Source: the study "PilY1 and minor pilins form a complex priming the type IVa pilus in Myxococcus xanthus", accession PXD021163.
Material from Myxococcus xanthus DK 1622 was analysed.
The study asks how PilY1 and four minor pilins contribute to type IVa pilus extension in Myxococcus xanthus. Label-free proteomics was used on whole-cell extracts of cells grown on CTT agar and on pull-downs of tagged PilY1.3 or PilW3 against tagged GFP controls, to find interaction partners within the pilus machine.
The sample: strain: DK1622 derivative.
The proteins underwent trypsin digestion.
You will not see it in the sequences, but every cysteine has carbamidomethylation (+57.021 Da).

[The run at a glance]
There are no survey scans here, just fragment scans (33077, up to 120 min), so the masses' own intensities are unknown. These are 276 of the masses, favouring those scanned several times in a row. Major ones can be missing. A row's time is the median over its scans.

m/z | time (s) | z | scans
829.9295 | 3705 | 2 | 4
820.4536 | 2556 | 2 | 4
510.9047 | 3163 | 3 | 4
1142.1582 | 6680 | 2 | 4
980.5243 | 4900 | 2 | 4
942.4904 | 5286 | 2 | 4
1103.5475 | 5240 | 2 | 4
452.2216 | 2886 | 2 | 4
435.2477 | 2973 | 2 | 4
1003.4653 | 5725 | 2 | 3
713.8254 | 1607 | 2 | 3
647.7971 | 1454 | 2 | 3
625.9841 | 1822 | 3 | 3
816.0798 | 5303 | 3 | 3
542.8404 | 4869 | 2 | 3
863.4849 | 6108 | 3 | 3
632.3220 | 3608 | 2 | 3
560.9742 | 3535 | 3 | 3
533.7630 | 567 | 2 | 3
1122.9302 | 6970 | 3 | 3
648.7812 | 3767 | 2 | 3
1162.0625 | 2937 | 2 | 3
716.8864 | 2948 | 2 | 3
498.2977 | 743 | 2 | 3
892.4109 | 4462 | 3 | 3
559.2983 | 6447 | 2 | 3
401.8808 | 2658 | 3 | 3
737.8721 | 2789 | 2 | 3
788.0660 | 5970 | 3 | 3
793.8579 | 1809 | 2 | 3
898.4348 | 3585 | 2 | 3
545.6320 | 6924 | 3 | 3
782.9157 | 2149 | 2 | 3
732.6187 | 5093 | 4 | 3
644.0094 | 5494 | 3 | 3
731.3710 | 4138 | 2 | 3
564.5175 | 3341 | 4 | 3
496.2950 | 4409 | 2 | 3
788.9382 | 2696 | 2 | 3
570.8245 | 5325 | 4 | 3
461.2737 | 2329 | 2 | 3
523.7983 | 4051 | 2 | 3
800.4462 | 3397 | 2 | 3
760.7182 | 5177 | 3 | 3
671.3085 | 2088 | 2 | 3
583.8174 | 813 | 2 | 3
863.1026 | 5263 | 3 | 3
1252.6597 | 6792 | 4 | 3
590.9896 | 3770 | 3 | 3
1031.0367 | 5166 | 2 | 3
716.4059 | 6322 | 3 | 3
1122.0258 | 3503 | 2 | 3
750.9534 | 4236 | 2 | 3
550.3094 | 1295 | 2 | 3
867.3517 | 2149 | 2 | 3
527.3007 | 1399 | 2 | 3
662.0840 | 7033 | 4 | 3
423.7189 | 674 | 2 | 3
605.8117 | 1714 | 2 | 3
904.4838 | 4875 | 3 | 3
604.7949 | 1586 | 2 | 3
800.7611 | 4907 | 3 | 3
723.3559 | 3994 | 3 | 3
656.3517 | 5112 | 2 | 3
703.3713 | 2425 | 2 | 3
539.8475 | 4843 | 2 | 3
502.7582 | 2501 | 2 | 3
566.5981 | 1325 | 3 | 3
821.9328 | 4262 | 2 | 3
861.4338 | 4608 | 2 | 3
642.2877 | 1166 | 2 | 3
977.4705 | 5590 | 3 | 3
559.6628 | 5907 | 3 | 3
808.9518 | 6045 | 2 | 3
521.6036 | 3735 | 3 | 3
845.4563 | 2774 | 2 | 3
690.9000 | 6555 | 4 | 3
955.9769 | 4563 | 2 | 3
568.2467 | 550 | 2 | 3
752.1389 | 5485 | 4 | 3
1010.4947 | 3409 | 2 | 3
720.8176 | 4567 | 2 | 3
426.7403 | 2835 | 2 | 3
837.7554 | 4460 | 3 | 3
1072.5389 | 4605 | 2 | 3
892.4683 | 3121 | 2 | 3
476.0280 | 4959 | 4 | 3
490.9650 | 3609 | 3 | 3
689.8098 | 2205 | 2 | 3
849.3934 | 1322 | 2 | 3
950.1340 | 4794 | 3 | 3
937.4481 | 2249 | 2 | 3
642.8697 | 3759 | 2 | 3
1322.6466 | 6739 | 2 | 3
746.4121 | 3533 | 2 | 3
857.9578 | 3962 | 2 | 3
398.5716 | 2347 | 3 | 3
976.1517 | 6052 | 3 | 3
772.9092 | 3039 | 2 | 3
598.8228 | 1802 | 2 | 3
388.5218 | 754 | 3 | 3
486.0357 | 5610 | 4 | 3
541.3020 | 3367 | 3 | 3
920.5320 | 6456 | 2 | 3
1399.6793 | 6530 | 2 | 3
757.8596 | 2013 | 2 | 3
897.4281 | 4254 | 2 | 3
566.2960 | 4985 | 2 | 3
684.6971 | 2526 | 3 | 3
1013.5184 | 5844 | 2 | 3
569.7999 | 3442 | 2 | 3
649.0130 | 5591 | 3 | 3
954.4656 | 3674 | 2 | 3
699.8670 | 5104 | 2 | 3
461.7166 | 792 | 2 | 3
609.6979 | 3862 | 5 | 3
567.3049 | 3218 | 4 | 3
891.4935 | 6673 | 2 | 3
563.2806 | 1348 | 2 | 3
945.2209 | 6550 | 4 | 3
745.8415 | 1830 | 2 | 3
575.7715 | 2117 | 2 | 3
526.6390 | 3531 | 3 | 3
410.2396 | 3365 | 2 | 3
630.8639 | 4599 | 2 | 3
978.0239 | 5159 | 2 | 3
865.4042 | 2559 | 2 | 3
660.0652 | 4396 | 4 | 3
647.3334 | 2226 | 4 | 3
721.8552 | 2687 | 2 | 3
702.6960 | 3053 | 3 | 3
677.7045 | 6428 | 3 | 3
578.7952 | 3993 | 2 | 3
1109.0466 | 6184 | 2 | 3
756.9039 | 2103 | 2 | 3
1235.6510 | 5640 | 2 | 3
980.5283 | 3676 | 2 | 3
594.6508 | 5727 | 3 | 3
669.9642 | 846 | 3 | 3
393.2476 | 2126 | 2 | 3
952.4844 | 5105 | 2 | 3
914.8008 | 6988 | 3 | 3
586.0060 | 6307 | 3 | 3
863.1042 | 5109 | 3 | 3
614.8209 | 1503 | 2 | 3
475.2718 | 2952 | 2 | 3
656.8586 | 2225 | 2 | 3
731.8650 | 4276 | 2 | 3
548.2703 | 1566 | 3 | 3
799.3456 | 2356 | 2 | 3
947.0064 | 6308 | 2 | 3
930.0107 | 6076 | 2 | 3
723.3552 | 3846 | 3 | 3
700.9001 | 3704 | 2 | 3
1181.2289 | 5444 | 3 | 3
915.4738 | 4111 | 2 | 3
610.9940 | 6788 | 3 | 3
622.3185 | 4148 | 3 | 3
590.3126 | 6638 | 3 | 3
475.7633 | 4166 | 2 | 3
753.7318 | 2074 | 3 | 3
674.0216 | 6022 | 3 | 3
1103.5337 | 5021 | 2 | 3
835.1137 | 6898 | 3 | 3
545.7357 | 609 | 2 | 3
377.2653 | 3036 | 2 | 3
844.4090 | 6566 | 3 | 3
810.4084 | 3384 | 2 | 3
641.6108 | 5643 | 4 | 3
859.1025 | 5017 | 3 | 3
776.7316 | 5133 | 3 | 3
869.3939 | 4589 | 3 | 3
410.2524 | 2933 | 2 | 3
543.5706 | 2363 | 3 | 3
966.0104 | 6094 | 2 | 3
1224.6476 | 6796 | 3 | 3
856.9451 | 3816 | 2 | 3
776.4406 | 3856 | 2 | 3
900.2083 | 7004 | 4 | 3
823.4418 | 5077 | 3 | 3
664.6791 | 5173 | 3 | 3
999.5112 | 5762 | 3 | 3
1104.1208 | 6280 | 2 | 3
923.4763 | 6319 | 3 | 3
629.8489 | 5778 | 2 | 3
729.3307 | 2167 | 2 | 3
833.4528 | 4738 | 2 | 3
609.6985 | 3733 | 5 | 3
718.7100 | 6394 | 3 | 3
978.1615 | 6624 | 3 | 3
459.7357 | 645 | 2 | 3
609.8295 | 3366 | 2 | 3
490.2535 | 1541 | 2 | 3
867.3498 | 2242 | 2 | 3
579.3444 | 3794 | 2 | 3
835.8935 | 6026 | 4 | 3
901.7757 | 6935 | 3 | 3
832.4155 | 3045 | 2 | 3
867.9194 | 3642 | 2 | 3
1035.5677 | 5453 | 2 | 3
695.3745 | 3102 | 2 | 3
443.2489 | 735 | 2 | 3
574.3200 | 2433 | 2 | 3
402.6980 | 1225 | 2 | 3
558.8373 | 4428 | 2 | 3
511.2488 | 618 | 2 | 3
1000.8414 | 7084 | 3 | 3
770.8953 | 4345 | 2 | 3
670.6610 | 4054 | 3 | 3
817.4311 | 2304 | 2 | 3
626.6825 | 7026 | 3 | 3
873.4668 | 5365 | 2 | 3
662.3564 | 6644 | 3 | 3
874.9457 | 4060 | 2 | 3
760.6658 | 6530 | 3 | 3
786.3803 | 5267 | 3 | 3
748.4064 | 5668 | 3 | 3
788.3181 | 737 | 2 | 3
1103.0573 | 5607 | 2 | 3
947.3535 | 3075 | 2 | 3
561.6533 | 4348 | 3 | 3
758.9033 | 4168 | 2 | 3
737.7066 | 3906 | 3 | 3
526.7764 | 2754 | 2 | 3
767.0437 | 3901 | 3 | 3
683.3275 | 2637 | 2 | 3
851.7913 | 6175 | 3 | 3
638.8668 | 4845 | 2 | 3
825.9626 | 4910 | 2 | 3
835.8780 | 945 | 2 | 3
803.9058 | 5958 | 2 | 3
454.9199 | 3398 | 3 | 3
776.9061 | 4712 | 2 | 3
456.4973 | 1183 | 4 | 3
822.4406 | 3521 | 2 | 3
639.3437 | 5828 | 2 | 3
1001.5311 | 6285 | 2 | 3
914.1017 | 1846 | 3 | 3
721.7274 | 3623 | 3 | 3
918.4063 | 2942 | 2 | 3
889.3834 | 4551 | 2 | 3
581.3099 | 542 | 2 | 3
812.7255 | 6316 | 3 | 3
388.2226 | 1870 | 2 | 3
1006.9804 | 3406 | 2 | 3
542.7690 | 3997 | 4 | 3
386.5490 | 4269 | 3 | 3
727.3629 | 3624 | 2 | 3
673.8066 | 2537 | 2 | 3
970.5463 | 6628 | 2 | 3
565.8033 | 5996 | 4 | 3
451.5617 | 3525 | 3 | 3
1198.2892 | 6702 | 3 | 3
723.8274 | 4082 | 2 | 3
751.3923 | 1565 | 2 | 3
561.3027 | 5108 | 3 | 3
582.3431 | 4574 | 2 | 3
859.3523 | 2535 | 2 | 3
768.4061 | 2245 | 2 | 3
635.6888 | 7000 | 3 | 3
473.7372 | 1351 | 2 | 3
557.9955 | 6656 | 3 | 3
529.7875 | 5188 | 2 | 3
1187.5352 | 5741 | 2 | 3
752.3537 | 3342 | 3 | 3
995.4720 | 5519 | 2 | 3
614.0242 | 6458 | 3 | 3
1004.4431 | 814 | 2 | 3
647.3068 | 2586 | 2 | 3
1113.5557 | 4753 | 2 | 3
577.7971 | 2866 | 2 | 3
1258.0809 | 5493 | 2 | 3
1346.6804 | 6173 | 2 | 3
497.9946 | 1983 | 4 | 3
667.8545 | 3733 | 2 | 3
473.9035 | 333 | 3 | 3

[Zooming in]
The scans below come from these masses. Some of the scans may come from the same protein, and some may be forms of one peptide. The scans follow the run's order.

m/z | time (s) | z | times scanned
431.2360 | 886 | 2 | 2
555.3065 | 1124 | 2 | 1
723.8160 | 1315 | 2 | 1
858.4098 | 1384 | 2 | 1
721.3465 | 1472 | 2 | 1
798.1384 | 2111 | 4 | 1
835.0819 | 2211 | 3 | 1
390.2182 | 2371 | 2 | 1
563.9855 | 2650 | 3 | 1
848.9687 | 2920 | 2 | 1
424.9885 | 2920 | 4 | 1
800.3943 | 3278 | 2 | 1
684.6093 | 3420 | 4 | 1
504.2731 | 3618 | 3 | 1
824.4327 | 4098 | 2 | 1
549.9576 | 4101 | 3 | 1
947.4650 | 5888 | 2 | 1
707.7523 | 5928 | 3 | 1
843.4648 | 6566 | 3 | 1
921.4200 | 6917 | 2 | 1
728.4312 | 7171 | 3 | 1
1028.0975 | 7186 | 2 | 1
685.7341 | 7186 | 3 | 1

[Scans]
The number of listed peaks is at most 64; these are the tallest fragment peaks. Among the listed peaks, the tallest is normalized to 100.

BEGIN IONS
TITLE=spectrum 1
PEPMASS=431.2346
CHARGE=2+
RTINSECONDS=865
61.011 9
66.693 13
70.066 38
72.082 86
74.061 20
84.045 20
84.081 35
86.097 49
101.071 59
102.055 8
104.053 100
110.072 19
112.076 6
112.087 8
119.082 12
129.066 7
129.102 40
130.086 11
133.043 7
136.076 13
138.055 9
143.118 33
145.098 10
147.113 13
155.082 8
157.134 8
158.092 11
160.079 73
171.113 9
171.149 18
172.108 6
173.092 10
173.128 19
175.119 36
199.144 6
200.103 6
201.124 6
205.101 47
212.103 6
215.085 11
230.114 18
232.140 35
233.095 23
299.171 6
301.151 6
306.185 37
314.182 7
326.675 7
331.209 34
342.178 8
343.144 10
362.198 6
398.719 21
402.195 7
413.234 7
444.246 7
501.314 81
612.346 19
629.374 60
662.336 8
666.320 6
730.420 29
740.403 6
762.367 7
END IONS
Matches:
  MTQAVVGR: firm
From: Phosphoribosylformylglycinamidine synthase (purL, Q1D9V4)
Fragment assignments: immonium V at 72.082 | immonium T at 74.061 | immonium Q-NH3 at 84.045 | immonium Q at 101.071 | immonium M at 104.053 | immonium R-NH3 at 112.087 | int(AV-CO) at 143.118 | y1-NH3 at 158.092 | int(AV) at 171.113 | int(VV-CO) at 171.149 | int(QA-CO) at 172.108 | y1 at 175.119 | int(VV) at 199.144 | int(QA) at 200.103 | a2 at 205.101 | int(TQ-H2O) at 212.103 | b2-H2O at 215.085 | int(TQ) at 230.114 | y2 at 232.140 | b2 at 233.095 | int(QAV) at 299.171 | int(TQA) at 301.151 | y3-NH3 at 314.182 | y3 at 331.209 | b3-H2O at 343.144 | y5 at 501.314 | y6-NH3 at 612.346 | y6 at 629.374 | y7 at 730.420

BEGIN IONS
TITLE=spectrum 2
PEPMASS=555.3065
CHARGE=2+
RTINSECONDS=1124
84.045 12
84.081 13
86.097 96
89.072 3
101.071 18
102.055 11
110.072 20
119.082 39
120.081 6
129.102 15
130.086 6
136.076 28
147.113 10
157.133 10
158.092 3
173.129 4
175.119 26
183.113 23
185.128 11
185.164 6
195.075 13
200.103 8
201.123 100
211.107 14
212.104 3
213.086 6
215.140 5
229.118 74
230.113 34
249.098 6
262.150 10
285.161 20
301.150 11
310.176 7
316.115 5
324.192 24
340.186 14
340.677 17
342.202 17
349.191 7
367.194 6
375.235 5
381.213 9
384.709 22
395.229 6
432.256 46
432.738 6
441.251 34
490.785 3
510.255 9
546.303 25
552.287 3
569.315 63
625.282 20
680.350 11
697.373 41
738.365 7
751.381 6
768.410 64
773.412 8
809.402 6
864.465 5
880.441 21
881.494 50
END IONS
Matches:
  EVLAQHGLSR: firm
From: Phosphoribosylformylglycinamidine synthase (purL, Q1D9V4)
Fragment assignments: immonium E-H2O at 84.045 | immonium L/I at 86.097 | immonium Q at 101.071 | a1 at 102.055 | immonium H at 110.072 | int(LA-CO) at 157.133 | y1-NH3 at 158.092 | y1 at 175.119 | int(LA) at 185.128 | int(AQ) at 200.103 | a2 at 201.123 | b2-H2O at 211.107 | b2 at 229.118 | y2 at 262.150 | y5++ at 285.161 | b3-H2O at 324.192 | y6-H2O++ at 340.186 | y6-NH3++ at 340.677 | b3 at 342.202 | y6++ at 349.191 | y3 at 375.235 | y7++ at 384.709 | b4-H2O at 395.229 | y4 at 432.256 | y8-NH3++ at 432.738 | y8++ at 441.251 | y9++ at 490.785 | precursor-H2O++ at 546.303 | y5-NH3 at 552.287 | y5 at 569.315 | y6-NH3 at 680.350 | y6 at 697.373 | y7-NH3 at 751.381 | y7 at 768.410 | y8-NH3 at 864.465 | y8 at 881.494

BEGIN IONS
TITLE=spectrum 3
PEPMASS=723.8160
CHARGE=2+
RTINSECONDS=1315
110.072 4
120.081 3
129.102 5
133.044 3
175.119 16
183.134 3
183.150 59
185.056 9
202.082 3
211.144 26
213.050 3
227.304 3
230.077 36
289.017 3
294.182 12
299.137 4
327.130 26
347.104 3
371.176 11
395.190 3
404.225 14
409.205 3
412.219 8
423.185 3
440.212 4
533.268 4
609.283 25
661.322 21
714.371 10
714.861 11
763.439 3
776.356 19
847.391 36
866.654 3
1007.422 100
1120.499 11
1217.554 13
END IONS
Matches:
  DNPICADQESAAR: firm
From: Phosphoribosylformylglycinamidine synthase (purL, Q1D9V4)
Fragment assignments: immonium C(cam) at 133.044 | y1 at 175.119 | int(PI-CO) at 183.150 | a2 at 202.082 | int(PI) at 211.144 | b2-NH3 at 213.050 | b2 at 230.077 | a3 at 299.137 | b3 at 327.130 | int(CAD) at 347.104 | int(PIC) at 371.176 | y4 at 404.225 | a4 at 412.219 | b4-NH3 at 423.185 | b4 at 440.212 | y5 at 533.268 | y11++ at 609.283 | y6 at 661.322 | y7 at 776.356 | y8 at 847.391 | y9 at 1007.422 | y10 at 1120.499 | y11 at 1217.554

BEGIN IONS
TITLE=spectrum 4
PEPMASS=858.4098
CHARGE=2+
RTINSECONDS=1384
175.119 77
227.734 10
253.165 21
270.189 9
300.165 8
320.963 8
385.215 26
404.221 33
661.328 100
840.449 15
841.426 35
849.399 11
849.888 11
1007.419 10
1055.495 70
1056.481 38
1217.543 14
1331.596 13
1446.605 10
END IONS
Against scan 3, this peptide measures about 269.19 Da heavier. Shared peaks include scan 3's y1, y4, y6, y9 and y11.
Matches:
  LRDNPICADQESAAR: firm
From: Phosphoribosylformylglycinamidine synthase (purL, Q1D9V4)
Fragment assignments: y1 at 175.119 | b2-NH3 at 253.165 | b2 at 270.189 | y3-NH3 at 300.165 | b3 at 385.215 | y4 at 404.221 | y6 at 661.328 | precursor-H2O++ at 849.399 | precursor-NH3++ at 849.888 | y9 at 1007.419 | b9 at 1055.495 | y11 at 1217.543 | y12 at 1331.596 | y13 at 1446.605

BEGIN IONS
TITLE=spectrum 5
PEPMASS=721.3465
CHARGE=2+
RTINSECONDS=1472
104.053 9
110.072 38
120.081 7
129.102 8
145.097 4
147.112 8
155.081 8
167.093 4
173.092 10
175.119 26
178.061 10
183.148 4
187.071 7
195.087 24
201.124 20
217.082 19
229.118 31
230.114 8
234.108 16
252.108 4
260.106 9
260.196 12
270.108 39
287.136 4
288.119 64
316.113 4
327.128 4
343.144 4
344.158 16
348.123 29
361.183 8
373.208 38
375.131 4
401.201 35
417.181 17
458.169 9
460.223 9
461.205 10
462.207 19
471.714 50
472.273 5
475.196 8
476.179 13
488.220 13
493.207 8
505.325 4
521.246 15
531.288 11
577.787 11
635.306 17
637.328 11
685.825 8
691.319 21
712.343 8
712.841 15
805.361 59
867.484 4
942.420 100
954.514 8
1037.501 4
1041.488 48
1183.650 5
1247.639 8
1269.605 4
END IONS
Matches:
  ATDIVHNCGLGER: firm
From: Phosphoribosylformylglycinamidine synthase (purL, Q1D9V4)
Fragment assignments: immonium H at 110.072 | a2 at 145.097 | b2-H2O at 155.081 | b2 at 173.092 | y1 at 175.119 | int(GE) at 187.071 | int(DI-CO) at 201.124 | int(TD) at 217.082 | int(DI) at 229.118 | int(HN) at 252.108 | b3-H2O at 270.108 | y2-NH3 at 287.136 | b3 at 288.119 | y3-NH3 at 344.158 | y3 at 361.183 | a4 at 373.208 | b4 at 401.201 | y8++ at 471.714 | y9++ at 521.246 | y5 at 531.288 | y10++ at 577.787 | y11++ at 635.306 | b6 at 637.328 | y12++ at 685.825 | y6 at 691.319 | precursor-H2O++ at 712.343 | y7 at 805.361 | y8 at 942.420 | y9 at 1041.488 | y11 at 1269.605

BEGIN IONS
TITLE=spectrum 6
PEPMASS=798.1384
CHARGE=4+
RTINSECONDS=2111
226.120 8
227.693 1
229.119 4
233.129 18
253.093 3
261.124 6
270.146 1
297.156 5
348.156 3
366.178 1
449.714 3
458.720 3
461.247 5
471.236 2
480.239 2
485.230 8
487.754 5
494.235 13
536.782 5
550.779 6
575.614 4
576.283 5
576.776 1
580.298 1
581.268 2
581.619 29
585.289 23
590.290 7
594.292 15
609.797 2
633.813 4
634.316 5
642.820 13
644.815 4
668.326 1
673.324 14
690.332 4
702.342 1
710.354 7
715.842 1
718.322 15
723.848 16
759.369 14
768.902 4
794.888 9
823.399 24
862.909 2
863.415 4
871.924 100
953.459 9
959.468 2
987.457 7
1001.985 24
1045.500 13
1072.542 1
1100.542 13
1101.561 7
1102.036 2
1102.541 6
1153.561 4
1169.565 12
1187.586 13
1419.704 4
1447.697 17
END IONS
Matches:
  VETHNHPTAISPYPGAATGAGGEIRDEGATGR: firm
From: Phosphoribosylformylglycinamidine synthase (purL, Q1D9V4)
Fragment assignments: int(PGA) at 226.120 | b2 at 229.119 | int(PY-CO) at 233.129 | int(PY) at 261.124 | int(PTA) at 270.146 | int(PGAA) at 297.156 | int(SPY) at 348.156 | b8-H2O++ at 449.714 | b8++ at 458.720 | y5 at 461.247 | b9-H2O++ at 485.230 | y9++ at 487.754 | b9++ at 494.235 | b10++ at 550.779 | b5 at 581.268 | y19+++ at 581.619 | b11-H2O++ at 585.289 | y6 at 590.290 | b11++ at 594.292 | b12-H2O++ at 633.813 | b12-H2O++ M+1 at 634.316 | b12++ at 642.820 | y13++ at 644.815 | y21+++ at 668.326 | y14++ at 673.324 | a6 at 690.332 | b13-NH3++ at 715.842 | b6 at 718.322 | y15++ at 723.848 | y16++ at 759.369 | y17++ at 794.888 | y18++ at 823.399 | b17-H2O++ at 863.415 | y19++ at 871.924 | y20++ at 953.459 | a9 at 959.468 | b9 at 987.457 | y21++ at 1001.985 | y22++ at 1045.500 | b10 at 1100.542 | y23++ at 1102.036 | b11-H2O at 1169.565 | b11 at 1187.586 | a13 at 1419.704 | b13 at 1447.697

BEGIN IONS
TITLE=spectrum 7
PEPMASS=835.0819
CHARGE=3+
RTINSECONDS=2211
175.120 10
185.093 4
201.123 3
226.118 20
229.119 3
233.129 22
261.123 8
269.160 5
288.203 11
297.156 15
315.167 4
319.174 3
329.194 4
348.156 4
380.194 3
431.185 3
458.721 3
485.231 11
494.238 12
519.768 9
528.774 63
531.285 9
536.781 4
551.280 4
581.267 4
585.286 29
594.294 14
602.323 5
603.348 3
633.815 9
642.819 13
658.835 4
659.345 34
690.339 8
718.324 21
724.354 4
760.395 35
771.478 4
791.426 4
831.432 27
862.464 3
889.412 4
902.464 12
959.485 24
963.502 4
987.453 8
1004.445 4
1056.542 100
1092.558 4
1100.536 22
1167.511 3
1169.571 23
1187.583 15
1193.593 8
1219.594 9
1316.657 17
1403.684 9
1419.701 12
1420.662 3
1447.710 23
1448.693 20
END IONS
Compared with scan 6, the neutral mass is about 686.30 Da lighter. Shared peaks include scan 6's b8++, b9, b9++, b10, b11, b11++, b12++ and b13. Moved by the same mass, divided by the ion's charge: scan 6's y19++ to 528.774 (y12++ here), y21++ to 658.835 (y14++ here).
Matches:
  VETHNHPTAISPYPGAATGAGGEIR: firm
From: Phosphoribosylformylglycinamidine synthase (purL, Q1D9V4)
Fragment assignments: y1 at 175.120 | int(SP) at 185.093 | a2 at 201.123 | int(PGA) at 226.118 | b2 at 229.119 | int(PY-CO) at 233.129 | int(PY) at 261.123 | y2 at 288.203 | int(PGAA) at 297.156 | int(SPY) at 348.156 | b8++ at 458.721 | b9-H2O++ at 485.231 | b9++ at 494.238 | y12-H2O++ at 519.768 | y12++ at 528.774 | y5 at 531.285 | b5 at 581.267 | b11-H2O++ at 585.286 | b11++ at 594.294 | y6 at 602.323 | b12-H2O++ at 633.815 | b12++ at 642.819 | y14++ at 658.835 | y7 at 659.345 | b6 at 718.324 | b13++ at 724.354 | y8 at 760.395 | y9 at 831.432 | y10 at 902.464 | y11 at 959.485 | b9 at 987.453 | y12 at 1056.542 | b10 at 1100.536 | b11-H2O at 1169.571 | b11 at 1187.583 | y24-H2O++ at 1193.593 | y13 at 1219.594 | y14 at 1316.657 | y15 at 1403.684 | a13 at 1419.701 | b13 at 1447.710
Probably co-isolated: AAGFETETASTGASGLAK/2 at m/z 834.90, with y7 at 603.348 | y9 at 791.426 | y10 at 862.464 | y12 at 1092.558

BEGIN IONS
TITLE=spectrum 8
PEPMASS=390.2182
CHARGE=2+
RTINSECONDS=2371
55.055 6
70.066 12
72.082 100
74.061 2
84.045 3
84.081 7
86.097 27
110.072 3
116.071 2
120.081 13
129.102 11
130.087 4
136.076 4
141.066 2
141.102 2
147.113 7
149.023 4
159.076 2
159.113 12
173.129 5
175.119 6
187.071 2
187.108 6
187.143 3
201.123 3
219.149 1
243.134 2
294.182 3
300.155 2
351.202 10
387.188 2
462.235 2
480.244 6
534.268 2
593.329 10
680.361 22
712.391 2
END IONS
Matches:
  VSLEGFK: firm
From: Phosphoribosylformylglycinamidine synthase (purL, Q1D9V4)
Fragment assignments: immonium V at 72.082 | immonium E-H2O at 84.045 | immonium K-NH3 at 84.081 | immonium L/I at 86.097 | immonium F at 120.081 | y1-H2O at 129.102 | y1-NH3 at 130.087 | y1 at 147.113 | int(EG-CO) at 159.076 | a2 at 159.113 | int(SL-CO) at 173.129 | int(EG) at 187.071 | b2 at 187.108 | int(SL) at 201.123 | int(LE) at 243.134 | y2 at 294.182 | int(LEG) at 300.155 | y3 at 351.202 | int(SLEG) at 387.188 | y4-H2O at 462.235 | y4 at 480.244 | y5 at 593.329 | y6 at 680.361

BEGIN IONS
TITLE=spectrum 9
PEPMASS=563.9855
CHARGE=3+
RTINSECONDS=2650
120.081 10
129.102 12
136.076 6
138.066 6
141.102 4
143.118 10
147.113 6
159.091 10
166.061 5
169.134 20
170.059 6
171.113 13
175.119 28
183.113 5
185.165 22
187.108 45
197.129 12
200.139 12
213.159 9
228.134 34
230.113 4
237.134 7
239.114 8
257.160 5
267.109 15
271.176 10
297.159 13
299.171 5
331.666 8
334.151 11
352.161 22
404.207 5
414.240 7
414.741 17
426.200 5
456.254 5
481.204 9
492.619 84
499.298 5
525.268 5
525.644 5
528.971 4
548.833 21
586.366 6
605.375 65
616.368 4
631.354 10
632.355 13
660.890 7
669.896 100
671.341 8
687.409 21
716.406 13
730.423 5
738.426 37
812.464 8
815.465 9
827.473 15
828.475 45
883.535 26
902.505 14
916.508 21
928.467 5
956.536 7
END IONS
Matches:
  DVHELGRPVTALQVR: firm
From: Phosphoribosylformylglycinamidine synthase (purL, Q1D9V4)
Fragment assignments: int(LG-CO) at 143.118 | int(PV-CO) at 169.134 | int(LG) at 171.113 | y1 at 175.119 | a2 at 187.108 | int(PV) at 197.129 | int(QV-CO) at 200.139 | int(QV) at 228.134 | int(VH) at 237.134 | int(HE-CO) at 239.114 | y2-NH3 at 257.160 | int(HE) at 267.109 | b3-H2O at 334.151 | b3 at 352.161 | b7++ at 404.207 | int(ELGR) at 456.254 | b4 at 481.204 | y13+++ at 492.619 | y14+++ at 525.644 | y10++ at 548.833 | y5 at 586.366 | y11++ at 605.375 | y12-H2O++ at 660.890 | y12++ at 669.896 | y6 at 687.409 | y13++ at 738.426 | y8 at 883.535

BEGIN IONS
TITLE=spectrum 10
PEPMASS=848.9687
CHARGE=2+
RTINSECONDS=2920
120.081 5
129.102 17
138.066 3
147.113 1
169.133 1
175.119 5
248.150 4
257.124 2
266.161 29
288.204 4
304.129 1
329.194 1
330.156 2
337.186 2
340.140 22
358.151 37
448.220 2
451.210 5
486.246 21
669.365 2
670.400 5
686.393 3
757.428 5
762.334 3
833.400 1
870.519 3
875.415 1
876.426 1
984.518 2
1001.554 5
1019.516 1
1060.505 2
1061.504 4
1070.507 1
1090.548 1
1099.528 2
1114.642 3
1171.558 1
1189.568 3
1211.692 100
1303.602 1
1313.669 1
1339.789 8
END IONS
Matches:
  GYHKPIMIAGGLGNIR: firm
From: Phosphoribosylformylglycinamidine synthase (purL, Q1D9V4)
Fragment assignments: y1 at 175.119 | int(HK) at 266.161 | y2 at 288.204 | a3 at 330.156 | b3-H2O at 340.140 | b3 at 358.151 | b4 at 486.246 | y7-NH3 at 669.365 | y13++ at 670.400 | y7 at 686.393 | y8 at 757.428 | y9 at 870.519 | y10 at 1001.554 | y11 at 1114.642 | y12 at 1211.692 | y13 at 1339.789

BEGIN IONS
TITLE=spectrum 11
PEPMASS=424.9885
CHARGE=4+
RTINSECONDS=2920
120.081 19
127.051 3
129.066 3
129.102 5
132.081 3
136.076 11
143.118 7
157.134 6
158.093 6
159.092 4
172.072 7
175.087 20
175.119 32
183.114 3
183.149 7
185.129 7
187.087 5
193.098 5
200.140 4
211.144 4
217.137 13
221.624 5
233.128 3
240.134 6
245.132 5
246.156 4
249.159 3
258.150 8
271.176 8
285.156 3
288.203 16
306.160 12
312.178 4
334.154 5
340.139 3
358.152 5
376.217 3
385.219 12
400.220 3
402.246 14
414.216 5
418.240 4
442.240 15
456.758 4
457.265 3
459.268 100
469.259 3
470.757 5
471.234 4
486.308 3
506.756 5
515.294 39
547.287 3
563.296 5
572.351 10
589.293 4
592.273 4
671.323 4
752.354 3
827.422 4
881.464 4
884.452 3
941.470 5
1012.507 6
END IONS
The same neutral mass as scan 10, in a different charge state and at about the same time. Recurring here: that scan's b3, y1 and y2.
Matches:
  GYHKPIMIAGGLGNIR: firm
From: Phosphoribosylformylglycinamidine synthase (purL, Q1D9V4)
Fragment assignments: int(AG) at 129.066 | immonium Y at 136.076 | int(IA-CO) at 157.134 | y1-NH3 at 158.093 | int(GN) at 172.072 | y1 at 175.119 | int(PI-CO) at 183.149 | int(IA) at 185.129 | a2 at 193.098 | int(PI) at 211.144 | int(IM-CO) at 217.137 | y4-NH3++ at 221.624 | int(IM) at 245.132 | y2-NH3 at 271.176 | int(LGN) at 285.156 | y2 at 288.203 | b3-H2O at 340.139 | b3 at 358.152 | y3-NH3 at 385.219 | y3 at 402.246 | b7++ at 414.216 | y4-NH3 at 442.240 | y4 at 459.268 | b8++ at 470.757 | b11++ at 563.296 | y5 at 572.351 | b7 at 827.422

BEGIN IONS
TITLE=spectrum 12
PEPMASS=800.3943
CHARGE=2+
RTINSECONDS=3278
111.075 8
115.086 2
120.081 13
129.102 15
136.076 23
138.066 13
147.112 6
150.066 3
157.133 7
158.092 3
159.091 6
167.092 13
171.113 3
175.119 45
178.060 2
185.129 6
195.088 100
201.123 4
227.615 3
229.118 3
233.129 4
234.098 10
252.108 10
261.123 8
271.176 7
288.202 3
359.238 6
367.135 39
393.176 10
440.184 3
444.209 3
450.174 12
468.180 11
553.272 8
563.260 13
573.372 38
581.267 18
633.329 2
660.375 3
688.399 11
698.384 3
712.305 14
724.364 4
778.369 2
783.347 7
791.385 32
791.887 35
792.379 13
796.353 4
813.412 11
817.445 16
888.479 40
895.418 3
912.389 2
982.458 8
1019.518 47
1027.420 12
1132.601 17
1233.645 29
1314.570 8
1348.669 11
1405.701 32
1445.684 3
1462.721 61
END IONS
Matches:
  HGGDTLMAEDTLALR: firm
From: Phosphoribosylformylglycinamidine synthase (purL, Q1D9V4)
Fragment assignments: int(LA-CO) at 157.133 | y1-NH3 at 158.092 | a2 at 167.092 | y1 at 175.119 | int(LA) at 185.129 | b2 at 195.088 | b3-H2O at 234.098 | b3 at 252.108 | y2-NH3 at 271.176 | y2 at 288.202 | y3 at 359.238 | b4 at 367.135 | b5-H2O at 450.174 | b5 at 468.180 | a6 at 553.272 | b6-H2O at 563.260 | y5 at 573.372 | b6 at 581.267 | y6 at 688.399 | b7 at 712.305 | b8 at 783.347 | precursor-H2O++ at 791.385 | precursor-NH3++ at 791.887 | y7 at 817.445 | y8 at 888.479 | b9 at 912.389 | y9 at 1019.518 | b10 at 1027.420 | y10 at 1132.601 | y11 at 1233.645 | y12 at 1348.669 | y13 at 1405.701 | y14-NH3 at 1445.684 | y14 at 1462.721

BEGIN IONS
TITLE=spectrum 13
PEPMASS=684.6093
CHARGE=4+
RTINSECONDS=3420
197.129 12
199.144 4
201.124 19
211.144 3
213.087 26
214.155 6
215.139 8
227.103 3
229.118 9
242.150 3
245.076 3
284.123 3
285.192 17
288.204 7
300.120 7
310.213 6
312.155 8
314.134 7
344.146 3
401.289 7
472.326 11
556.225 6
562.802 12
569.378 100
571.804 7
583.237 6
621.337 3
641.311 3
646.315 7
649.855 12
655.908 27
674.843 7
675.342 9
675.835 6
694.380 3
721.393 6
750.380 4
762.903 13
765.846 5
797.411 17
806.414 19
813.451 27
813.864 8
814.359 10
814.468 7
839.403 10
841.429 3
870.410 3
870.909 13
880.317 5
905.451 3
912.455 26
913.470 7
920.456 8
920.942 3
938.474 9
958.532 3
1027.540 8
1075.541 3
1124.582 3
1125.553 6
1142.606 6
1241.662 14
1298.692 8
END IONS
Matches:
  LGGSVVAHVHGQVGPESPDVEDPALLR: firm
From: Phosphoribosylformylglycinamidine synthase (purL, Q1D9V4)
Fragment assignments: int(VV) at 199.144 | int(VE-CO) at 201.124 | int(PD) at 213.087 | int(PE) at 227.103 | int(VE) at 229.118 | int(ED) at 245.076 | int(GPE) at 284.123 | y5++ at 285.192 | y2 at 288.204 | int(SPD) at 300.120 | int(PDV) at 312.155 | int(PES) at 314.134 | int(DVE) at 344.146 | y3 at 401.289 | y4 at 472.326 | int(PDVED) at 556.225 | y10++ at 562.802 | y5 at 569.378 | b12++ at 571.804 | b13++ at 621.337 | b14++ at 649.855 | b8 at 721.393 | b16++ at 762.903 | y15++ at 797.411 | b17++ at 806.414 | y7 at 813.451 | b19++ at 912.455 | y9 at 1027.540 | y10 at 1124.582 | b12 at 1142.606 | b13 at 1241.662 | b14 at 1298.692

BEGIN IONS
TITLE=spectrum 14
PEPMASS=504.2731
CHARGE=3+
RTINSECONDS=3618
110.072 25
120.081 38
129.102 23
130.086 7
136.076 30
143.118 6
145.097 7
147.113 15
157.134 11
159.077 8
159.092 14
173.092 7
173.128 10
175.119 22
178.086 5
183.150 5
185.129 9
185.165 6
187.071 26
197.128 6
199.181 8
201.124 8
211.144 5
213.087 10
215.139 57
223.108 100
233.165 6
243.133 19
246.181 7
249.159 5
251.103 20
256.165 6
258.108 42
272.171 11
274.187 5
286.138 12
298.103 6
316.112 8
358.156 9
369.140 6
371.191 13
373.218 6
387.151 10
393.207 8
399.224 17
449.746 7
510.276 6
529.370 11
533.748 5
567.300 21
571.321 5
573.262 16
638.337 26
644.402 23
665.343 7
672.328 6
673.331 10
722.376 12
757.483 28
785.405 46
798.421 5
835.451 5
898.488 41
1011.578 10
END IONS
Matches:
  LEDAAILFAGHTPR: firm
From: Phosphoribosylformylglycinamidine synthase (purL, Q1D9V4)
Fragment assignments: immonium H at 110.072 | immonium F at 120.081 | y1 at 175.119 | a2 at 215.139 | b2 at 243.133 | int(AAI) at 256.165 | int(DAA) at 258.108 | y2 at 272.171 | int(EDA-H2O) at 298.103 | int(EDA) at 316.112 | b3 at 358.156 | int(DAAI) at 371.191 | y3 at 373.218 | int(EDAA) at 387.151 | y7++ at 393.207 | y8++ at 449.746 | y4 at 510.276 | y5 at 567.300 | y6 at 638.337 | y7 at 785.405 | y8 at 898.488 | y9 at 1011.578

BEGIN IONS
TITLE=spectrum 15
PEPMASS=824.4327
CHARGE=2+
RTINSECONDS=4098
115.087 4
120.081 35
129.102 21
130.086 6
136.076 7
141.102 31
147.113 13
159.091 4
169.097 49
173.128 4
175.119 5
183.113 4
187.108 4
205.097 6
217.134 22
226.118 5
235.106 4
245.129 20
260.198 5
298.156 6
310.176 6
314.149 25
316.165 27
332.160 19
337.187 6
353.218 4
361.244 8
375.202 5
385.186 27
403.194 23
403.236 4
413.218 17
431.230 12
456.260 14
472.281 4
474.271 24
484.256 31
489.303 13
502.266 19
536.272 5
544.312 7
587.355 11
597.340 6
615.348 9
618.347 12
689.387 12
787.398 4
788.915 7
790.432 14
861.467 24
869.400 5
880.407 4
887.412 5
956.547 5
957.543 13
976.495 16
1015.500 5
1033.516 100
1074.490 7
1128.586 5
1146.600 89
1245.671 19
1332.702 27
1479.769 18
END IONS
Matches:
  APFSVLGDATAEQTLK: firm
From: Phosphoribosylformylglycinamidine synthase (purL, Q1D9V4)
Fragment assignments: immonium F at 120.081 | y1-H2O at 129.102 | y1-NH3 at 130.086 | a2 at 141.102 | y1 at 147.113 | b2 at 169.097 | int(SV) at 187.108 | int(PF-CO) at 217.134 | int(FS) at 235.106 | int(PF) at 245.129 | y2 at 260.198 | b3-H2O at 298.156 | int(PFS-H2O) at 314.149 | b3 at 316.165 | int(PFS) at 332.160 | y3 at 361.244 | a4 at 375.202 | b4-H2O at 385.186 | b4 at 403.194 | int(PFSV) at 431.230 | y4-NH3 at 472.281 | a5 at 474.271 | b5-H2O at 484.256 | y4 at 489.303 | b5 at 502.266 | int(PFSVL) at 544.312 | a6 at 587.355 | b6-H2O at 597.340 | b6 at 615.348 | y5 at 618.347 | y6 at 689.387 | b8 at 787.398 | y15++ at 788.915 | y7 at 790.432 | y8 at 861.467 | y9 at 976.495 | y10-H2O at 1015.500 | y10 at 1033.516 | y11-H2O at 1128.586 | y11 at 1146.600 | y12 at 1245.671 | y13 at 1332.702 | y14 at 1479.769

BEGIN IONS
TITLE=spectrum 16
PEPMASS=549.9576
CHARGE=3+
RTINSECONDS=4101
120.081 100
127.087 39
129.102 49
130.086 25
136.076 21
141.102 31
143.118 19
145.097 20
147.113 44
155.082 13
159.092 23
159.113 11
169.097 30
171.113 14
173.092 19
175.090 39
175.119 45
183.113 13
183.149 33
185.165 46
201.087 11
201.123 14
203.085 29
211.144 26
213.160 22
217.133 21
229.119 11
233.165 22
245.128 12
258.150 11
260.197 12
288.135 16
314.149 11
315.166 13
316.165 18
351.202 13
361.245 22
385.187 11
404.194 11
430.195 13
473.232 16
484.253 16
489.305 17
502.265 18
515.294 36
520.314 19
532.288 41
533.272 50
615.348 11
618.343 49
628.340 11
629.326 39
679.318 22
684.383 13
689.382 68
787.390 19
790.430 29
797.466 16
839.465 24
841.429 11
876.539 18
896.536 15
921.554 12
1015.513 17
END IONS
Same neutral mass as scan 15, in a different charge state and at about the same time. The peaks in common include scan 15's b8, y1, y2, y3, y4, y5, y6 and y7.
Matches:
  APFSVLGDATAEQTLK: firm
From: Phosphoribosylformylglycinamidine synthase (purL, Q1D9V4)
Fragment assignments: immonium F at 120.081 | y1-H2O at 129.102 | y1-NH3 at 130.086 | a2 at 141.102 | y1 at 147.113 | b2 at 169.097 | y2 at 260.197 | b3 at 316.165 | y3 at 361.245 | b4-H2O at 385.187 | int(TAEQ) at 430.195 | b5-H2O at 484.253 | y4 at 489.305 | b5 at 502.265 | b6 at 615.348 | y5 at 618.343 | y6 at 689.382 | b8 at 787.390 | y7 at 790.430 | y10-H2O at 1015.513

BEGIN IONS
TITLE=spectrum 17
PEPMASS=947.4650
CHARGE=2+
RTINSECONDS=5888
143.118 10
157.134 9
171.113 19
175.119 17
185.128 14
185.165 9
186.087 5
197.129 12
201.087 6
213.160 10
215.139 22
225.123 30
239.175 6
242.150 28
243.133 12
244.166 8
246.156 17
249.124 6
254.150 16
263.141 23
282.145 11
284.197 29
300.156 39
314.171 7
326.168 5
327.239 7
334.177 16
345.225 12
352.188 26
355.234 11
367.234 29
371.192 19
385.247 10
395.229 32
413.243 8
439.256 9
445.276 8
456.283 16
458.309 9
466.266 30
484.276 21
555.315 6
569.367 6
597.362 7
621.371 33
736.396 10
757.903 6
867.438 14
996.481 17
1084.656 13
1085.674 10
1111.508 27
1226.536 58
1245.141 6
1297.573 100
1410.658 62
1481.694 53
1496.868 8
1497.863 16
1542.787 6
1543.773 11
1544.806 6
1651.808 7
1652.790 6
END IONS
Matches:
  ELGLALADDEMDYLVAR: firm
From: Phosphoribosylformylglycinamidine synthase (purL, Q1D9V4)
Fragment assignments: int(LG-CO) at 143.118 | int(LA-CO) at 157.134 | int(LG) at 171.113 | y1 at 175.119 | int(LA) at 185.128 | int(LV-CO) at 185.165 | int(LV) at 213.160 | a2 at 215.139 | b2-H2O at 225.123 | int(GLA) at 242.150 | b2 at 243.133 | y2 at 246.156 | b3-H2O at 282.145 | int(LGL) at 284.197 | b3 at 300.156 | y3 at 345.225 | int(LGLA) at 355.234 | int(ALAD) at 371.192 | a4 at 385.247 | b4-H2O at 395.229 | b4 at 413.243 | a5 at 456.283 | y4 at 458.309 | b5-H2O at 466.266 | b5 at 484.276 | a6 at 569.367 | b6 at 597.362 | y5 at 621.371 | y6 at 736.396 | y7 at 867.438 | y8 at 996.481 | y9 at 1111.508 | y10 at 1226.536 | y11 at 1297.573 | y12 at 1410.658 | y13 at 1481.694 | y15 at 1651.808

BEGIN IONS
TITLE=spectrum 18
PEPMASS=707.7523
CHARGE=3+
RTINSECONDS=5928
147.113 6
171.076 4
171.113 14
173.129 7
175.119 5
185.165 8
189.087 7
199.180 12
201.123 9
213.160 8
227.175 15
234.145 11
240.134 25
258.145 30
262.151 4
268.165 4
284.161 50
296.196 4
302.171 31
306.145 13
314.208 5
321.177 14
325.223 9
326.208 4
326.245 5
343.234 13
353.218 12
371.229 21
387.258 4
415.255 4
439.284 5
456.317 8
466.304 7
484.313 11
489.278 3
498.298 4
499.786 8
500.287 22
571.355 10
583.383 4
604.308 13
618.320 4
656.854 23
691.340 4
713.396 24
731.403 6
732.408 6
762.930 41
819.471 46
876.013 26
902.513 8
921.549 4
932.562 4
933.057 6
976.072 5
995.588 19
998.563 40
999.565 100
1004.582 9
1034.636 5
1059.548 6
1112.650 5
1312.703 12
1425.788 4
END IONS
Matches:
  IGSLLLVLPRPGTISPWSSK: firm
From: Phosphoribosylformylglycinamidine synthase (purL, Q1D9V4)
Fragment assignments: y1 at 147.113 | b2 at 171.113 | int(SL-CO) at 173.129 | int(LV-CO) at 185.165 | int(LL-CO) at 199.180 | int(SL) at 201.123 | int(LV) at 213.160 | int(LL) at 227.175 | y2 at 234.145 | b3-H2O at 240.134 | b3 at 258.145 | int(SLL-H2O) at 296.196 | int(SLL) at 314.208 | y3 at 321.177 | int(LLV) at 326.245 | a4 at 343.234 | b4-H2O at 353.218 | b4 at 371.229 | a5 at 456.317 | b5-H2O at 466.304 | b5 at 484.313 | y5 at 604.308 | y12++ at 656.854 | y6 at 691.340 | y13++ at 713.396 | y14++ at 762.930 | y15++ at 819.471 | y16++ at 876.013 | y17++ at 932.562 | y17++ M+1 at 933.057 | y18++ at 976.072 | y19++ at 1004.582 | y10 at 1059.548 | y12 at 1312.703 | y13 at 1425.788
Probably co-isolated: TSLLPGLLENLSR/2 at m/z 706.91, with y1 at 175.119 | b2 at 189.087 | y2 at 262.151 | b3 at 302.171 | b4 at 415.255 | y4 at 489.278 | y5 at 618.320 | y6 at 731.403 | y9 at 998.563

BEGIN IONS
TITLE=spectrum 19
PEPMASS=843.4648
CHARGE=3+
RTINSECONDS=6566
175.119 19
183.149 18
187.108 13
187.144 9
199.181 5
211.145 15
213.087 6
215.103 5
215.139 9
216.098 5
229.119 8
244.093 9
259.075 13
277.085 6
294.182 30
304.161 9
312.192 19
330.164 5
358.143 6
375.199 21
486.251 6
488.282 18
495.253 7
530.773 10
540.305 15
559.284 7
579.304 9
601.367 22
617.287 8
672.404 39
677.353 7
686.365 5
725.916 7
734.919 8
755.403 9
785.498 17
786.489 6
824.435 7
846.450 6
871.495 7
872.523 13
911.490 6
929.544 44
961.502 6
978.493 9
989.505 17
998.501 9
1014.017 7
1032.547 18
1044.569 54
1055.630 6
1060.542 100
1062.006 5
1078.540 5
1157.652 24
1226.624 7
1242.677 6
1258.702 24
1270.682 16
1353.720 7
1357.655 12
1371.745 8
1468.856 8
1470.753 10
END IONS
Matches:
  DVTSRPVSFAPLTLDGSLALLAER: firm
From: Phosphoribosylformylglycinamidine synthase (purL, Q1D9V4)
Fragment assignments: y1 at 175.119 | int(PL-CO) at 183.149 | a2 at 187.108 | int(LT-CO) at 187.144 | int(PL) at 211.145 | b2 at 215.103 | int(LT) at 215.139 | int(LD) at 229.119 | int(PLT-H2O) at 294.182 | y2 at 304.161 | int(PLT) at 312.192 | int(TLD) at 330.164 | y3 at 375.199 | b9-H2O++ at 486.251 | y4 at 488.282 | b9++ at 495.253 | b10++ at 530.773 | int(PLTLD) at 540.305 | b5 at 559.284 | b11++ at 579.304 | y5 at 601.367 | y6 at 672.404 | b13-H2O++ at 677.353 | b13++ at 686.365 | y14-H2O++ at 725.916 | y14++ at 734.919 | b7 at 755.403 | y7 at 785.498 | b8-H2O at 824.435 | y8 at 872.523 | y9 at 929.544 | b9 at 989.505 | a10 at 1032.547 | y10 at 1044.569 | b10 at 1060.542 | y11 at 1157.652 | a12 at 1242.677 | y12 at 1258.702 | b12 at 1270.682 | b13-H2O at 1353.720

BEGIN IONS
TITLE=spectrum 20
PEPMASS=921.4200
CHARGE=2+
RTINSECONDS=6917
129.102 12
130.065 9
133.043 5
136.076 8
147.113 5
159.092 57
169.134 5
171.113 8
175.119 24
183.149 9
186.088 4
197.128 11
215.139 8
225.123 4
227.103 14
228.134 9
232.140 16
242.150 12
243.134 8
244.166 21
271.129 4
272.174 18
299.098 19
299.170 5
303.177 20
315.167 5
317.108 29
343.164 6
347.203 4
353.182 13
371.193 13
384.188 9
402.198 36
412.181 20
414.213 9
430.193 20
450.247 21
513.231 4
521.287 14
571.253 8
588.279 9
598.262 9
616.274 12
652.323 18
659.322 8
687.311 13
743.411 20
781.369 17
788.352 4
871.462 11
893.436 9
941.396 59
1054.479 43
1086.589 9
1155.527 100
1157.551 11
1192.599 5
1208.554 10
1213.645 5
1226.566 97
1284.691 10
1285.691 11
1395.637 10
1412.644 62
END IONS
Matches:
  SDGGLWATLCEMAFAGR: firm
From: Phosphoribosylformylglycinamidine synthase (purL, Q1D9V4)
Fragment assignments: immonium C(cam) at 133.043 | immonium W at 159.092 | int(GL) at 171.113 | y1 at 175.119 | int(TL-H2O) at 197.128 | int(TL) at 215.139 | int(GGL) at 228.134 | y2 at 232.140 | b4-H2O at 299.098 | y3 at 303.177 | b4 at 317.108 | int(DGGL) at 343.164 | a5 at 402.198 | b5-H2O at 412.181 | int(GGLW) at 414.213 | b5 at 430.193 | y4 at 450.247 | y5 at 521.287 | a6 at 588.279 | b6-H2O at 598.262 | b6 at 616.274 | y6 at 652.323 | b7 at 687.311 | y7 at 781.369 | b8 at 788.352 | y8 at 941.396 | y9 at 1054.479 | y10 at 1155.527 | y11-H2O at 1208.554 | y11 at 1226.566 | y12 at 1412.644
Probably co-isolated: MAHAASPVGALGQWVAQTLQGPLETAR/3 at m/z 920.81, with y3 at 347.203 | y8 at 871.462 | y11 at 1213.645 | y12 at 1284.691

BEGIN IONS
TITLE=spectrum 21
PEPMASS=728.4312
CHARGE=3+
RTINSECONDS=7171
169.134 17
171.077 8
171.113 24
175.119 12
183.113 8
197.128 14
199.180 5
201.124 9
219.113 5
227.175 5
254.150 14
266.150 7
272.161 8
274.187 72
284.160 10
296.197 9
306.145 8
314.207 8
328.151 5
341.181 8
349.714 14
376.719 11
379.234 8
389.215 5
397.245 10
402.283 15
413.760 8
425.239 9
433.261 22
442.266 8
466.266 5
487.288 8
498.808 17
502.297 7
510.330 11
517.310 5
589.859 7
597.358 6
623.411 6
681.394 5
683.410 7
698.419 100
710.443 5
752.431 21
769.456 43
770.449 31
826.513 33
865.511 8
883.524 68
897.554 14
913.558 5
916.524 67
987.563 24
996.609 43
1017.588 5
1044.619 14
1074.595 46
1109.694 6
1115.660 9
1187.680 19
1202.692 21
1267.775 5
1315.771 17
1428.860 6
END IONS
Matches:
  KAVTSPVSLIISAFAPVLDVR: firm
From: Phosphoribosylformylglycinamidine synthase (purL, Q1D9V4)
Fragment assignments: int(PV-CO) at 169.134 | int(AV) at 171.113 | y1 at 175.119 | b2-NH3 at 183.113 | int(PV) at 197.128 | int(LI-CO) at 199.180 | int(VT) at 201.124 | int(AF) at 219.113 | int(LI) at 227.175 | int(AVT-H2O) at 254.150 | int(AVT) at 272.161 | y2 at 274.187 | b6-NH3++ at 284.160 | int(SLI-H2O) at 296.197 | int(SAF) at 306.145 | int(SLI) at 314.207 | y6++ at 349.714 | b8-H2O++ at 376.719 | y3 at 389.215 | int(PVSL) at 397.245 | int(PVLD) at 425.239 | b9-H2O++ at 433.261 | b9++ at 442.266 | b5 at 487.288 | b10++ at 498.808 | y4 at 502.297 | int(PVSLI) at 510.330 | b12-H2O++ at 589.859 | int(PVSLII) at 623.411 | y6-NH3 at 681.394 | b7 at 683.410 | y6 at 698.419 | b8-H2O at 752.431 | y7 at 769.456 | b8 at 770.449 | b9-H2O at 865.511 | b9 at 883.524 | y8 at 916.524 | y9 at 987.563 | b10 at 996.609 | y10 at 1074.595 | b11 at 1109.694 | y11 at 1187.680

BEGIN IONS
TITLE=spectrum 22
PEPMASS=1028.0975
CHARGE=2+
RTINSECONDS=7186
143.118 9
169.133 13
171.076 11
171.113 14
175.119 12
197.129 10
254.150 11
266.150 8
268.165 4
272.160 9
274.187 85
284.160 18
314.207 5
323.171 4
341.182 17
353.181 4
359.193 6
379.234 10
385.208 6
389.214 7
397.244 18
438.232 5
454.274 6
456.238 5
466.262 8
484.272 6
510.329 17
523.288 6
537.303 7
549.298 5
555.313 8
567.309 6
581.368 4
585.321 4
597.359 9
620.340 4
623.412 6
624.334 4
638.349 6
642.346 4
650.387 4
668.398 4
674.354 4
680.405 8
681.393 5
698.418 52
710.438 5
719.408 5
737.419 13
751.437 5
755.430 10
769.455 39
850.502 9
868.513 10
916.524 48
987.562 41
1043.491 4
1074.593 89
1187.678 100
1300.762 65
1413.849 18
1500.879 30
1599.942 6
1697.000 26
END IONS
Compared with scan 21, the neutral mass is about 128.09 Da lighter. Recurring here: scan 21's y2, y3, y6, y7, y8, y9, y10 and y11. Moved by the same mass: scan 21's b5 to 359.193 (b4 here), b7 to 555.313 (b6 here), b8 to 642.346 (b7 here), b9 to 755.430 (b8 here), b10 to 868.513 (b9 here).
Matches:
  AVTSPVSLIISAFAPVLDVR: firm
From: Phosphoribosylformylglycinamidine synthase (purL, Q1D9V4)
Fragment assignments: a2 at 143.118 | int(PV-CO) at 169.133 | b2 at 171.113 | y1 at 175.119 | int(PV) at 197.129 | b3-H2O at 254.150 | int(SPV-H2O) at 266.150 | int(APV) at 268.165 | b3 at 272.160 | y2 at 274.187 | int(SPV) at 284.160 | int(SLI) at 314.207 | b4-H2O at 341.182 | b4 at 359.193 | int(VTSP) at 385.208 | y3 at 389.214 | int(PVSL) at 397.244 | b5-H2O at 438.232 | int(PVSLI) at 510.329 | b6-H2O at 537.303 | b6 at 555.313 | int(PVSLII) at 623.412 | b7-H2O at 624.334 | b7 at 642.346 | y6-H2O at 680.405 | y6-NH3 at 681.393 | y6 at 698.418 | b8-H2O at 737.419 | b8 at 755.430 | y7 at 769.455 | b9-H2O at 850.502 | b9 at 868.513 | y8 at 916.524 | y9 at 987.562 | y10 at 1074.593 | y11 at 1187.678 | y12 at 1300.762 | y13 at 1413.849 | y14 at 1500.879 | y15 at 1599.942 | y16 at 1697.000

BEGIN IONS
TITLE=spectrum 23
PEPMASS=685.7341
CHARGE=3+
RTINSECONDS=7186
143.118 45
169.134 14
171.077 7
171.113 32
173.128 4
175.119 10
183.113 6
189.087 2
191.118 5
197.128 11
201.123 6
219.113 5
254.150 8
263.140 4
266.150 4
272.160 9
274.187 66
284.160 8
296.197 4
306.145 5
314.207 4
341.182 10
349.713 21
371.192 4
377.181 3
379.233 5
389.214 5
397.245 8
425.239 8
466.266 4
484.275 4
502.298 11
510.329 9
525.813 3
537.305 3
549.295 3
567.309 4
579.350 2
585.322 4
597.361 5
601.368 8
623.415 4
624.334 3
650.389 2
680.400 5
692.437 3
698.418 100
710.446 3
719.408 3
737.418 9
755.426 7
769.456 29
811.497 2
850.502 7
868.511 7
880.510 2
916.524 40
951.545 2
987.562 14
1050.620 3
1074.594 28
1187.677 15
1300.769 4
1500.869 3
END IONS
The same neutral mass as scan 22, in a different charge state and at about the same time. Recurring here: that scan's y6, y7, y8, y9, y10, y11, y12 and y14.
Matches:
  AVTSPVSLIISAFAPVLDVR: firm
From: Phosphoribosylformylglycinamidine synthase (purL, Q1D9V4)
Fragment assignments: a2 at 143.118 | int(PV-CO) at 169.134 | int(TS-H2O) at 171.077 | b2 at 171.113 | int(VT-CO) at 173.128 | y1 at 175.119 | int(VT-H2O) at 183.113 | int(TS) at 189.087 | int(AF-CO) at 191.118 | int(PV) at 197.128 | int(VT) at 201.123 | int(AF) at 219.113 | b3-H2O at 254.150 | int(SPV-H2O) at 266.150 | b3 at 272.160 | y2 at 274.187 | int(SPV) at 284.160 | int(SLI-H2O) at 296.197 | int(SAF) at 306.145 | int(SLI) at 314.207 | b4-H2O at 341.182 | y6++ at 349.713 | int(SPVS) at 371.192 | int(SAFA) at 377.181 | y3 at 389.214 | int(PVSL) at 397.245 | int(PVLD) at 425.239 | y4 at 502.298 | int(PVSLI) at 510.329 | b6-H2O at 537.305 | y5 at 601.368 | int(PVSLII) at 623.415 | b7-H2O at 624.334 | y6 at 698.418 | b8-H2O at 737.418 | b8 at 755.426 | y7 at 769.456 | b9-H2O at 850.502 | b9 at 868.511 | y8 at 916.524 | y9 at 987.562 | b11-H2O at 1050.620 | y10 at 1074.594 | y11 at 1187.677 | y12 at 1300.769 | y14 at 1500.869

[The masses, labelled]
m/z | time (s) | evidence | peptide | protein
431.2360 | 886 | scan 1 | MTQAVVGR | purL
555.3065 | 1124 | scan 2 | EVLAQHGLSR | purL
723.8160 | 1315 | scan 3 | DNPICADQESAAR | purL
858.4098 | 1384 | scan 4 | LRDNPICADQESAAR | purL
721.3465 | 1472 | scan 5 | ATDIVHNCGLGER | purL
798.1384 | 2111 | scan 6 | VETHNHPTAISPYPGAATGAGGEIRDEGATGR | purL
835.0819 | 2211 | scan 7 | VETHNHPTAISPYPGAATGAGGEIR | purL
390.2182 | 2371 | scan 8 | VSLEGFK | purL
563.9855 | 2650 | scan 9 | DVHELGRPVTALQVR | purL
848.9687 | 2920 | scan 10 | GYHKPIMIAGGLGNIR | purL
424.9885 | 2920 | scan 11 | GYHKPIMIAGGLGNIR | purL
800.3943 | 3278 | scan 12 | HGGDTLMAEDTLALR | purL
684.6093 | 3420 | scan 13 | LGGSVVAHVHGQVGPESPDVEDPALLR | purL
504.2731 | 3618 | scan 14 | LEDAAILFAGHTPR | purL
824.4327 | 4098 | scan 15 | APFSVLGDATAEQTLK | purL
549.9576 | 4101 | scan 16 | APFSVLGDATAEQTLK | purL
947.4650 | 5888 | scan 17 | ELGLALADDEMDYLVAR | purL
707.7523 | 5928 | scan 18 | IGSLLLVLPRPGTISPWSSK | purL
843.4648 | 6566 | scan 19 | DVTSRPVSFAPLTLDGSLALLAER | purL
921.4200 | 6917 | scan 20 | SDGGLWATLCEMAFAGR | purL
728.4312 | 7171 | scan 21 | KAVTSPVSLIISAFAPVLDVR | purL
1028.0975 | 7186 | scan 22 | AVTSPVSLIISAFAPVLDVR | purL
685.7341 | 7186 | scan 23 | AVTSPVSLIISAFAPVLDVR | purL

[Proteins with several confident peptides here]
- Scans 1, 2, 3, 4, 5, 6, 7, 8, 9, 10, 11, 12, 13, 14, 15, 16, 17, 18, 19, 20, 21, 22 and 23: 20 peptides of Phosphoribosylformylglycinamidine synthase (purL, Q1D9V4). These scans cover residues 70-102, 138-159, 180-196, 296-327, 409-424, 575-590, 618-641, 794-814, 842-868, 890-906, 945-969, 972-986, 999-1013 and 1084-1090 of its 1299 residues.